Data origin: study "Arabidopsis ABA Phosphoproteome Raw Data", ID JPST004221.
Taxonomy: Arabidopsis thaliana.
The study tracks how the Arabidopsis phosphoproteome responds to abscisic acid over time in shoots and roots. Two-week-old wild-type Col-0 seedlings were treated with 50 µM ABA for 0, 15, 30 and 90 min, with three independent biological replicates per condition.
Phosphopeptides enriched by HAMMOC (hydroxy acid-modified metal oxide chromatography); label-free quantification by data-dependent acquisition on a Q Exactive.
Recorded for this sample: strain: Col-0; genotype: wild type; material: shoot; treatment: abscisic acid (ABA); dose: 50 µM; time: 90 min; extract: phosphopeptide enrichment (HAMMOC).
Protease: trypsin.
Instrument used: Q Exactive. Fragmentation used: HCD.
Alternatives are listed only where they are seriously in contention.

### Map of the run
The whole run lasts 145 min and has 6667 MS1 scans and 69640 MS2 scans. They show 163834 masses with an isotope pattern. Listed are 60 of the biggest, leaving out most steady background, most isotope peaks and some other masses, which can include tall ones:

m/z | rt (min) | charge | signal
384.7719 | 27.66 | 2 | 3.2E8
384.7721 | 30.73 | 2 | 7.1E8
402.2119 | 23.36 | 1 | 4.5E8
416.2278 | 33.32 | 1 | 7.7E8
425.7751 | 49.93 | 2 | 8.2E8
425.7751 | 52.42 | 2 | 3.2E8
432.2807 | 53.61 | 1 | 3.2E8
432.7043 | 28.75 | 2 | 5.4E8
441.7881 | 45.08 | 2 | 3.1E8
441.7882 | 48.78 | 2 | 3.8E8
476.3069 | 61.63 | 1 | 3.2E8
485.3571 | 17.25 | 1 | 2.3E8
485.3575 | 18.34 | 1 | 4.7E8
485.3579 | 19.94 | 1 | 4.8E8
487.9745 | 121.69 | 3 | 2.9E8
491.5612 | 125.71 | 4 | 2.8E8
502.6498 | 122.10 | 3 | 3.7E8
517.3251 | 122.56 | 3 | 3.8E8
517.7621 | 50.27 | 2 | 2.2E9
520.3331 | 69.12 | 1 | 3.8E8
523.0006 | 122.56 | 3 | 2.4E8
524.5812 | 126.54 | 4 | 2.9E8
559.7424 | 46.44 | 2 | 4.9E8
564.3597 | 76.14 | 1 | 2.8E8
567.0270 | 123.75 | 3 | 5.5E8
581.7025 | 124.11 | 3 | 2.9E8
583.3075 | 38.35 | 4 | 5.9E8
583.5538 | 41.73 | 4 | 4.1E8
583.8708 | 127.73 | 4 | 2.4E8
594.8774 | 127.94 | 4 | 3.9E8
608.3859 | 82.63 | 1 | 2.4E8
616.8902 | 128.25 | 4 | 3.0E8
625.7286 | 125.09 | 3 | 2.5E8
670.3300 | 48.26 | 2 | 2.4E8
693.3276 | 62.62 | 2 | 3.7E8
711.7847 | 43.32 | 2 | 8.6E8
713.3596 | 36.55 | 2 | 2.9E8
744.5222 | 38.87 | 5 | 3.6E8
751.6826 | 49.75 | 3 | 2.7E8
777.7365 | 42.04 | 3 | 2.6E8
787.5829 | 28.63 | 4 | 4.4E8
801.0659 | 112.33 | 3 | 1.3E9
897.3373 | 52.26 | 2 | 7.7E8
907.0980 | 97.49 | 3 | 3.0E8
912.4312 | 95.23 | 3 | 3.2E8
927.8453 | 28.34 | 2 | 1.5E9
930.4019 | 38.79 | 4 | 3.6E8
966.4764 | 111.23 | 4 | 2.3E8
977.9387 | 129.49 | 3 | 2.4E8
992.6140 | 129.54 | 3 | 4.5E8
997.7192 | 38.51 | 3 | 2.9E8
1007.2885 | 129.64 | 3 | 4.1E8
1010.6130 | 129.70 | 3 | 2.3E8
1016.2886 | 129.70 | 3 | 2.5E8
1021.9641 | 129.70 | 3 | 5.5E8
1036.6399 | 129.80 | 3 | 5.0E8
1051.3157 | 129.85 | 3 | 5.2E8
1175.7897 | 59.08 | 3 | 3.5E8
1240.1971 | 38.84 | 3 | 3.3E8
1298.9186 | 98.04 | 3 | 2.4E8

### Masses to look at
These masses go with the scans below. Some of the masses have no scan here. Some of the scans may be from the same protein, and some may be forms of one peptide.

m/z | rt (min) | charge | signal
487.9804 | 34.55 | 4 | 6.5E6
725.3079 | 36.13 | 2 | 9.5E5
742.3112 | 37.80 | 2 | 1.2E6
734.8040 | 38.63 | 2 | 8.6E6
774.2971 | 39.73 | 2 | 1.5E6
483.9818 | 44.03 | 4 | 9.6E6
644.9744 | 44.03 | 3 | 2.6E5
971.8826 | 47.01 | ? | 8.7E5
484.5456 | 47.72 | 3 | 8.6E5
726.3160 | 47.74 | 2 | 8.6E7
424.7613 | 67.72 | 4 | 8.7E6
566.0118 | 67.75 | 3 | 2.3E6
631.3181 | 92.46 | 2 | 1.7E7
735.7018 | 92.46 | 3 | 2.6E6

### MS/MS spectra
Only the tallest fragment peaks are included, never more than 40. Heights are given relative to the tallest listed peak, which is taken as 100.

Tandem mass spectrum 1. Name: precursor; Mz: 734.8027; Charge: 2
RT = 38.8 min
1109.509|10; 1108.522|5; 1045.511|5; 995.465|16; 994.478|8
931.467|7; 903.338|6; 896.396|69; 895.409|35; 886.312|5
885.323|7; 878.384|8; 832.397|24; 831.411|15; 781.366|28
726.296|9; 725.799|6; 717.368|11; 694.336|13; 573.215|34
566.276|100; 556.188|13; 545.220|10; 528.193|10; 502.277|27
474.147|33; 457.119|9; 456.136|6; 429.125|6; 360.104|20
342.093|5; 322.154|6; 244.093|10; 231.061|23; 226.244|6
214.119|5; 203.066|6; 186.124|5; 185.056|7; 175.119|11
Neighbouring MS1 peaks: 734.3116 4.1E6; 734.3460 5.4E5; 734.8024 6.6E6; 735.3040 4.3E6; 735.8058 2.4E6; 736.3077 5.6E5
Assignment: DDENVN[Deamidated]SQPFM[Oxidation]R
Probability correct: 0.95
Next best: -
From: Ribulose bisphosphate carboxylase large chain (rbcL, O03042) (or a close relative)
Assigned peaks: 566.276 (y4) | 896.396 (y7) | 573.215 (b5) | 474.147 (b4) | 781.366 (y6) | 502.277 (y4-64) | 832.397 (y7-64) | 231.061 (b2) | 360.104 (b3) | 995.465 (y8) | 556.188 (b5-17) | 694.336 (y5) | 175.119 (y1) | 717.368 (y6-64) | 244.093 (internal-EN) | 545.220 (a5) | 1109.509 (y9) | 457.119 (b4-17) | 726.296 (prec-17^2) | 878.384 (y7-18) | 931.467 (y8-64) | 885.323 (b8-18) | 203.066 (a2) | 456.136 (b4-18) | 725.799 (prec-18^2) | 322.154 (y2) | 903.338 (b8) | 186.124 (internal-NV-28) | 1045.511 (y9-64) | 342.093 (b3-18) | 886.312 (b8-17) | 214.119 (internal-NV)

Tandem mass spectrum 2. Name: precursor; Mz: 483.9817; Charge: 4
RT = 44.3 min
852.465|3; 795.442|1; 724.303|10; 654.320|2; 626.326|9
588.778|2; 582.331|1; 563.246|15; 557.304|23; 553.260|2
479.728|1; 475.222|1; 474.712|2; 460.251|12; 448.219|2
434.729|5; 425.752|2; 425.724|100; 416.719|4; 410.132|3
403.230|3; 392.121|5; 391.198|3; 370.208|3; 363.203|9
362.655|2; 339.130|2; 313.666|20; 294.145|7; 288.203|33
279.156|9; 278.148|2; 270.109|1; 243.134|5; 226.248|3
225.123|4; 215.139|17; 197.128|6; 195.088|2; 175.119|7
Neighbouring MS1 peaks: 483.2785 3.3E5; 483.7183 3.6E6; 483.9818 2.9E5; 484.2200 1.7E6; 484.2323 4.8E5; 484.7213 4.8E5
Assignment: GHYLNATAGT[Dehydrated]C[Carbamidomethyl]EEMIKR
Probability correct: 0.15
Next best: GHYLNATAGT[Dehydrated]C[Carbamidomethyl]EEMLKR - 0.15; something unlisted - 0.70
Leucine and isoleucine cannot be told apart here.
From: Ribulose bisphosphate carboxylase large chain (rbcL, O03042) (or a close relative), if the peptide is right
Assigned peaks (best match): 175.119 (y1) | 553.260 (y9^2) | 474.712 (y7-17^2) | 588.778 (y10^2) | 195.088 (b2) | 479.728 (prec-17^4)

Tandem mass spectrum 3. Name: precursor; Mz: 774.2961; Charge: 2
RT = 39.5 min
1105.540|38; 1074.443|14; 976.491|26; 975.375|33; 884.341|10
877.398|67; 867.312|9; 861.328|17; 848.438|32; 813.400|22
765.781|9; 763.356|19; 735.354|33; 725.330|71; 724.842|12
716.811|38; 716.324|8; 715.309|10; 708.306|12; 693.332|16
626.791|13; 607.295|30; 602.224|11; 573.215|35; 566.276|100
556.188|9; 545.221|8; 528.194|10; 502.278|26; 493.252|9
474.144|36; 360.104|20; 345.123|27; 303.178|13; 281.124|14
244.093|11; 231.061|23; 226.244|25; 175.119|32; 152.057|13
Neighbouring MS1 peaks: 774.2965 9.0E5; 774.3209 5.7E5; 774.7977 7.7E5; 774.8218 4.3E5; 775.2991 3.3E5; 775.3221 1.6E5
Compared with scan 1, this peptide measures about 78.99 Da heavier. The peaks in common include that scan's b2, b3, b4, b5, y1 and y4. Moved by the same mass: that scan's y7 to 975.375, y8 to 1074.443.
Assignment: DDENVNS[Phospho]QPFM[Oxidation]R
Probability correct: 0.99
Next best: -
From: Ribulose bisphosphate carboxylase large chain (rbcL, O03042) (or a close relative)
Assigned peaks: 566.276 (y4) | 877.398 (y7-98) | 474.144 (b4) | 573.215 (b5) | 975.375 (y7) | 175.119 (y1) | 502.278 (y4-64) | 231.061 (b2) | 360.104 (b3) | 763.356 (y6-98) | 861.328 (y6) | 1074.443 (y8) | 244.093 (internal-EN) | 884.341 (b8-98) | 556.188 (b5-17) | 765.781 (prec-17^2) | 545.221 (a5)

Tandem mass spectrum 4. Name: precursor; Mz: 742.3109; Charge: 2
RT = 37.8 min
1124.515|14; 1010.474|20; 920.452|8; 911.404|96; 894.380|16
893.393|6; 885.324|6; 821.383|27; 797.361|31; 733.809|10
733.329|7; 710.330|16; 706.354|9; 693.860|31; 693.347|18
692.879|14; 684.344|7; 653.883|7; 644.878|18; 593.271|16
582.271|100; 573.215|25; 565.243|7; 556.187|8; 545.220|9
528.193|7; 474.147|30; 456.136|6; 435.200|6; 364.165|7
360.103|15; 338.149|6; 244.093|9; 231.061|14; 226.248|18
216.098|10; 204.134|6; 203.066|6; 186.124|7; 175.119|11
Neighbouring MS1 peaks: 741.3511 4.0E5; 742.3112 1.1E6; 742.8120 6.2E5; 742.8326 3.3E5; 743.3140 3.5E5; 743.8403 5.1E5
Against scan 1, the neutral mass is about 15.02 Da heavier. Recurring here: that scan's b2, b3, b4, b5 and y1. Shifted by that mass: that scan's y7 to 911.404, y8 to 1010.474, y9 to 1124.515.
Assignment: DDENVNSQPFM[Dioxidation]R
Probability correct: 0.90
Next best: -
From: Ribulose bisphosphate carboxylase large chain (rbcL, O03042) (or a close relative)
Assigned peaks: 582.271 (y4) | 911.404 (y7) | 797.361 (y6) | 474.147 (b4) | 573.215 (b5) | 1010.474 (y8) | 894.380 (y7-17) | 710.330 (y5) | 360.103 (b3) | 231.061 (b2) | 1124.515 (y9) | 175.119 (y1) | 216.098 (internal-SQ) | 244.093 (internal-EN) | 545.220 (a5) | 556.187 (b5-17) | 565.243 (y4-17) | 456.136 (b4-18) | 203.066 (a2) | 338.149 (y2) | 885.324 (b8-17) | 893.393 (y7-18)

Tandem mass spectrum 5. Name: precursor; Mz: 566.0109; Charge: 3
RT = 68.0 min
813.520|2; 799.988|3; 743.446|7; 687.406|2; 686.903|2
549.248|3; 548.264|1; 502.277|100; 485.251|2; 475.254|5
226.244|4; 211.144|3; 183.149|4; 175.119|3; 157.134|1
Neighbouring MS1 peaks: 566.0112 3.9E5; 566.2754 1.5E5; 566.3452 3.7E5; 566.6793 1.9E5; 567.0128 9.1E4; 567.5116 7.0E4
Assignment: PLLGC[Carbamidomethyl]TIKPKLGLSAK
Probability correct: 0.90
Next best: -
From: Ribulose bisphosphate carboxylase large chain (rbcL, O03042)
Assigned peaks: 743.446 (y14^2) | 183.149 (a2) | 211.144 (b2) | 799.988 (y15^2) | 813.520 (y8) | 687.406 (y13^2 13C) | 686.903 (y13^2)

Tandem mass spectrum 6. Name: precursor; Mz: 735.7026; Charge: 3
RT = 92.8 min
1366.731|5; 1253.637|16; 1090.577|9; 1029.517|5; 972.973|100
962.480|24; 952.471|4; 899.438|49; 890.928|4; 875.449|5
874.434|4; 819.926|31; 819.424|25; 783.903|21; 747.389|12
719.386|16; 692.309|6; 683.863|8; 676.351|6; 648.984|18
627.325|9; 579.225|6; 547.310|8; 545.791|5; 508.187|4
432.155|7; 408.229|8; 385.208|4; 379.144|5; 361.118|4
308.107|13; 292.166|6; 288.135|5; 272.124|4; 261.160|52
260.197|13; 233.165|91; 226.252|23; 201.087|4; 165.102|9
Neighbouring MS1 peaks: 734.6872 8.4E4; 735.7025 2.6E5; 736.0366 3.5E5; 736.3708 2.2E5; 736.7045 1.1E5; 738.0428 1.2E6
Assignment: FLFC[Carbamidomethyl]AEAIYKSQAETGEIK
Probability correct: 0.99
Next best: -
From: Ribulose bisphosphate carboxylase large chain (rbcL, O03042)
Assigned peaks: 972.973 (y17^2) | 233.165 (a2) | 261.160 (b2) | 899.438 (y16^2) | 819.926 (y15^2 13C) | 819.424 (y15^2) | 962.480 (y9) | 783.903 (y14^2) | 648.984 (y17^3) | 719.386 (y13^2) | 1253.637 (y11) | 260.197 (y2) | 308.107 (internal-FC[Carbamidomethyl]) | 747.389 (y7) | 627.325 (y11^2) | 1090.577 (y10) | 408.229 (b3) | 547.310 (y5) | 683.863 (y12^2) | 432.155 (internal-C[Carbamidomethyl]AEA) | 292.166 (internal-YK) | 676.351 (y6) | 1366.731 (y12) | 1029.517 (y18^2) | 545.791 (y10^2) | 875.449 (y8) | 379.144 (internal-FC[Carbamidomethyl]A) | 890.928 (y16-17^2) | 201.087 (internal-AE) | 508.187 (internal-FC[Carbamidomethyl]AE) | 272.124 (internal-AEA) | 361.118 (internal-C[Carbamidomethyl]AE) | 385.208 (internal-AEAI)

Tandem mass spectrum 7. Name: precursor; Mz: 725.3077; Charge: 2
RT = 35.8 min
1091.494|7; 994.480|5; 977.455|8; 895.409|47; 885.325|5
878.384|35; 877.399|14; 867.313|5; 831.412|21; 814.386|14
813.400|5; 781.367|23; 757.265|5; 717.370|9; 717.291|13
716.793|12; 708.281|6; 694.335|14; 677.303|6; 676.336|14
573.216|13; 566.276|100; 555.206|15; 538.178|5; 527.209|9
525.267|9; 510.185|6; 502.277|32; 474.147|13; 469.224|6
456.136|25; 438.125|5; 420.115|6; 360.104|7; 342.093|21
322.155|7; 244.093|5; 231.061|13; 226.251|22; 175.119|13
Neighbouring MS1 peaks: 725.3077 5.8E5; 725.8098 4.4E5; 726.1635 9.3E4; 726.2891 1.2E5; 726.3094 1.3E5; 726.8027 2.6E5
Compared with scan 1, the neutral mass is about 18.99 Da lighter. Shared peaks include that scan's b2, y1, y2, y4, y5 and y6.
Assignment: DDE[Dehydrated]NVNSQPFM[Oxidation]R
Probability correct: 0.75
Next best: D[Dehydrated]DENVNSQPFM[Oxidation]R - 0.05; DD[Dehydrated]ENVNSQPFM[Oxidation]R - 0.05
The site of the modification is ambiguous.
From: Ribulose bisphosphate carboxylase large chain (rbcL, O03042) (or a close relative)
Assigned peaks (best match): 566.276 (y4) | 895.409 (y7) | 878.384 (y7-17) | 502.277 (y4-64) | 456.136 (b4) | 781.367 (y6) | 831.412 (y7-64) | 342.093 (b3) | 555.206 (b5) | 694.335 (y5) | 877.399 (y7-18) | 231.061 (b2) | 175.119 (y1) | 717.291 (prec-17^2 13C) | 716.793 (prec-17^2) | 717.370 (y6-64) | 527.209 (a5) | 977.455 (y8-17) | 1091.494 (y9-17) | 322.155 (y2) | 469.224 (y3) | 677.303 (y5-17) | 867.313 (b8-17) | 438.125 (b4-18) | 538.178 (b5-17) | 994.480 (y8)

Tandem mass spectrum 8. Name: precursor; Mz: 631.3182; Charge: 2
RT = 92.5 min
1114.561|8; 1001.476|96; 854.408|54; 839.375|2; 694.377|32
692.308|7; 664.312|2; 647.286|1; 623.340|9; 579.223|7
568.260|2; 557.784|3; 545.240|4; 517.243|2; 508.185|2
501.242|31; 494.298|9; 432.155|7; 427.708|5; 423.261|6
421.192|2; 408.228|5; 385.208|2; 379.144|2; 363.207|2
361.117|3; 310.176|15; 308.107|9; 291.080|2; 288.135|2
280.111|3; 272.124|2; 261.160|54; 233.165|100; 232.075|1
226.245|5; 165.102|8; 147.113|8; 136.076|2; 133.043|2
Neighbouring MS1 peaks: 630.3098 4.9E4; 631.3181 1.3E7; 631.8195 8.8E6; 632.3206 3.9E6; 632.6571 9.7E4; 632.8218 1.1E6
Against scan 6, the neutral mass is about 943.46 Da lighter. Recurring here: scan 6's b2 and b3. Shifted by that mass, divided by the ion's charge: scan 6's y10 to 147.113 (y1 here), y11 to 310.176 (y2 here), y12 to 423.261 (y3 here), y16^2 to 427.708 (y7^2 here), y17^2 to 501.242 (y8^2 here).
Assignment: FLFC[Carbamidomethyl]AEAIYK
Probability correct: 0.99
Next best: -
From: Ribulose bisphosphate carboxylase large chain (rbcL, O03042)
Assigned peaks: 233.165 (a2) | 1001.476 (y8) | 261.160 (b2) | 854.408 (y7) | 694.377 (y6) | 501.242 (y8^2) | 310.176 (y2) | 308.107 (internal-FC[Carbamidomethyl]) | 494.298 (y4) | 623.340 (y5) | 1114.561 (y9) | 147.113 (y1) | 432.155 (internal-C[Carbamidomethyl]AEA) | 423.261 (y3) | 408.228 (b3) | 427.708 (y7^2) | 557.784 (y9^2) | 361.117 (internal-C[Carbamidomethyl]AE) | 280.111 (internal-FC[Carbamidomethyl]-28) | 379.144 (internal-FC[Carbamidomethyl]A) | 385.208 (internal-AEAI) | 272.124 (internal-AEA) | 136.076 (imm(Y)) | 508.185 (internal-FC[Carbamidomethyl]AE) | 133.043 (imm(C(cam))) | 839.375 (b7) | 421.192 (internal-LFC[Carbamidomethyl]) | 568.260 (b4) | 232.075 (internal-C[Carbamidomethyl]A)

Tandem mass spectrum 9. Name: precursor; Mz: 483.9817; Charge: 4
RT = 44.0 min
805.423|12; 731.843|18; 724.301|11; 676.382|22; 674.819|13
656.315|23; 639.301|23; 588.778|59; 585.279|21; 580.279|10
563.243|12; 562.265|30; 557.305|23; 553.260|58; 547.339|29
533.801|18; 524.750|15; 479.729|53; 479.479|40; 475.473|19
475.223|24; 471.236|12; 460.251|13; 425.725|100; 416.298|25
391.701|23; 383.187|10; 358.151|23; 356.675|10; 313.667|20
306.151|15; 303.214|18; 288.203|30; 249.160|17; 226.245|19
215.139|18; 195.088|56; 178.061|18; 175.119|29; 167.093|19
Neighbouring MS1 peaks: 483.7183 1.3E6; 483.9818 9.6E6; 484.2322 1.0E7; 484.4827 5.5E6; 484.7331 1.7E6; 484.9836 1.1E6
Assignment: GHYLNATAGT[Dehydrated]C[Carbamidomethyl]EEMIKR
Probability correct: 0.90
Next best: -
From: Ribulose bisphosphate carboxylase large chain (rbcL, O03042) (or a close relative)
Assigned peaks: 588.778 (y10^2) | 553.260 (y9^2) | 195.088 (b2) | 479.729 (prec-17^4) | 479.479 (prec-18^4) | 547.339 (y4) | 175.119 (y1) | 416.298 (y3) | 639.301 (y11^2) | 656.315 (b6) | 358.151 (b3) | 676.382 (y5) | 585.279 (b5) | 167.093 (a2) | 303.214 (y2) | 731.843 (y13^2) | 524.750 (y8^2) | 674.819 (y12^2) | 471.236 (b4) | 805.423 (y6) | 580.279 (y15^3)

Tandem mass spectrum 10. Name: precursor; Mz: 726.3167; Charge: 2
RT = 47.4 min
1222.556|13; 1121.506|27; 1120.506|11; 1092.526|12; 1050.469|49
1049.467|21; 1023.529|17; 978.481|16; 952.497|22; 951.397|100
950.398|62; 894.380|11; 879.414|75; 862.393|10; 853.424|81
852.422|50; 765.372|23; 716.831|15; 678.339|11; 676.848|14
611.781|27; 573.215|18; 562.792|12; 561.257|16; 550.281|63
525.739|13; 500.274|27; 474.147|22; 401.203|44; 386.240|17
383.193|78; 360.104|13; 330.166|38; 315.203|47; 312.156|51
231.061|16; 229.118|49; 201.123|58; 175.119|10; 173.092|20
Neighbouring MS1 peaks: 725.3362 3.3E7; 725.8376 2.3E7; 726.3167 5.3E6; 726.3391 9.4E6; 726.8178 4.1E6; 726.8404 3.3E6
Relative to scan 4, this peptide measures about 31.99 Da lighter. Recurring here: scan 4's b2, b3, b4, b5 and y1. Shifted by that mass: that scan's y4 to 550.281, y5 to 678.339, y6 to 765.372, y7 to 879.414, y8 to 978.481.
Assignment: DDENVNSQPFMR
Probability correct: 0.99
Next best: -
From: Ribulose bisphosphate carboxylase large chain (rbcL, O03042) (or a close relative)
Assigned peaks: 383.193 (y6^2) | 879.414 (y7) | 550.281 (y4) | 765.372 (y6) | 474.147 (b4) | 573.215 (b5) | 978.481 (y8) | 231.061 (b2) | 360.104 (b3) | 1092.526 (y9) | 678.339 (y5) | 175.119 (y1) | 862.393 (y7-17)

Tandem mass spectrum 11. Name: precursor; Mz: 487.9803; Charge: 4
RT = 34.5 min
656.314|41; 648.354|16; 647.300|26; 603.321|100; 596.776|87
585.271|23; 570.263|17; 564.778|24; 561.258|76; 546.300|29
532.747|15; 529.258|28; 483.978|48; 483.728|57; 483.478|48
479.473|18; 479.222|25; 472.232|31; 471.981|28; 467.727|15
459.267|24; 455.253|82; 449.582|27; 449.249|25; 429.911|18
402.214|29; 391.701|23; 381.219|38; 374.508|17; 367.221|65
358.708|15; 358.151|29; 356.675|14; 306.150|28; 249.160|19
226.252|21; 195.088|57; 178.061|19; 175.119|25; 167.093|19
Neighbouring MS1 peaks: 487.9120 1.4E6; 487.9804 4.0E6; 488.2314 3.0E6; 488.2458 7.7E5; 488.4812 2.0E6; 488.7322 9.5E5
Assignment: GHYLNATAGT[Dehydrated]C[Carbamidomethyl]EEM[Oxidation]IKR
Probability correct: 0.25
Next best: GHYLNATAGTC[Carbamidomethyl]E[Dehydrated]EM[Oxidation]IKR - 0.05; GHYLNATAGTC[Carbamidomethyl]EE[Dehydrated]M[Oxidation]IKR - 0.05; something unlisted - 0.65
The site of the modification is ambiguous.
From: Ribulose bisphosphate carboxylase large chain (rbcL, O03042) (or a close relative), if the peptide is right
Assigned peaks (best match): 596.776 (y10^2) | 561.258 (y9^2) | 195.088 (b2) | 483.728 (prec-17^4) | 483.978 (prec-17^4 13C) | 483.478 (prec-18^4) | 656.314 (b6) | 472.232 (prec-64^4 13C) | 358.151 (b3) | 471.981 (prec-64^4) | 529.258 (y9-64^2) | 647.300 (y11^2) | 175.119 (y1) | 564.778 (y10-64^2) | 167.093 (a2) | 374.508 (y9^3) | 532.747 (y8^2)

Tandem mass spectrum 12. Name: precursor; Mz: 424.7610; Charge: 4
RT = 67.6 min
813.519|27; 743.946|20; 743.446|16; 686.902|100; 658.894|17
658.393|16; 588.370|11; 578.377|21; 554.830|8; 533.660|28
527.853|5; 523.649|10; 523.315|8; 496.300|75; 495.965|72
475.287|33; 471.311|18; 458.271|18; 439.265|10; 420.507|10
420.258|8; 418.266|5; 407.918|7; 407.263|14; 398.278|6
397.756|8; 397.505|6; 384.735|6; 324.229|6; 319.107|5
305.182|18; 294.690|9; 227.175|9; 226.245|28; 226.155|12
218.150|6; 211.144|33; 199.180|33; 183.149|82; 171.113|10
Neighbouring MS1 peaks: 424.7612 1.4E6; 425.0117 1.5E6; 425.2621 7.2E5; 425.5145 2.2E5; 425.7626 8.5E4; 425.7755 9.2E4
Same neutral mass as scan 5, at another charge and at about the same time. The peaks in common include that scan's b2, y8, y13^2 and y14^2.
Assignment: PLLGC[Carbamidomethyl]TIKPKLGLSAK
Probability correct: 0.99
Next best: -
From: Ribulose bisphosphate carboxylase large chain (rbcL, O03042)
Assigned peaks: 686.902 (y13^2) | 183.149 (a2) | 496.300 (y14^3 13C) | 495.965 (y14^3) | 211.144 (b2) | 199.180 (internal-LL-28) | 475.287 (y5) | 533.660 (y15^3) | 813.519 (y8) | 578.377 (y11^2) | 743.946 (y14^2 13C) | 471.311 (y9^2) | 458.271 (y13^3) | 305.182 (y3) | 658.894 (y12^2 13C) | 743.446 (y14^2) | 658.393 (y12^2) | 407.263 (y8^2) | 226.155 (internal-KP) | 588.370 (y6) | 420.507 (prec-17^4) | 171.113 (internal-LG) | 439.265 (y12^3) | 227.175 (internal-LL) | 294.690 (y6^2) | 554.830 (b10^2) | 420.258 (prec-18^4) | 407.918 (b11^3) | 324.229 (b3) | 218.150 (y2) | 527.853 (y10^2) | 418.266 (y4) | 319.107 (internal-GC[Carbamidomethyl]T)

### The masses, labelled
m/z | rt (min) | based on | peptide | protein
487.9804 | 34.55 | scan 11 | GHYLNATAGT[Dehydrated]C[Carbamidomethyl]EEM[Oxidation]IKR (only a guess) | rbcL (or a close relative), if the peptide is right
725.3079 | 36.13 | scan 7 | DDE[Dehydrated]NVNSQPFM[Oxidation]R (site uncertain) | rbcL (or a close relative)
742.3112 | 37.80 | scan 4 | DDENVNSQPFM[Dioxidation]R | rbcL (or a close relative)
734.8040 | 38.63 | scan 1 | DDENVN[Deamidated]SQPFM[Oxidation]R | rbcL (or a close relative)
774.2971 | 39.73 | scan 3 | DDENVNS[Phospho]QPFM[Oxidation]R | rbcL (or a close relative)
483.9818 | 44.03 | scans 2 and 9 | GHYLNATAGT[Dehydrated]C[Carbamidomethyl]EEMIKR | rbcL (or a close relative)
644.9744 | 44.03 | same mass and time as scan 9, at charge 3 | GHYLNATAGT[Dehydrated]C[Carbamidomethyl]EEMIKR | rbcL (or a close relative)
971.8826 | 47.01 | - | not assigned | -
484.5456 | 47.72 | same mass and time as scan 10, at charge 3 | DDENVNSQPFMR | rbcL (or a close relative)
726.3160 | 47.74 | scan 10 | DDENVNSQPFMR | rbcL (or a close relative)
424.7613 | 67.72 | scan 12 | PLLGC[Carbamidomethyl]TIKPKLGLSAK | rbcL
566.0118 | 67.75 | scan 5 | PLLGC[Carbamidomethyl]TIKPKLGLSAK | rbcL
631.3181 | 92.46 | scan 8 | FLFC[Carbamidomethyl]AEAIYK | rbcL
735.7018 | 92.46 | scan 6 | FLFC[Carbamidomethyl]AEAIYKSQAETGEIK | rbcL

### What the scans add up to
- Scans 1, 3, 4, 5, 6, 7, 8, 9, 10 and 12: 5 peptides of Ribulose bisphosphate carboxylase large chain (rbcL, O03042). These scans cover residues 168-183, 202-213 and 218-253 of its 479 residues. 2 of the peptides could also come from a close relative. Scans 2 and 11 may belong here too.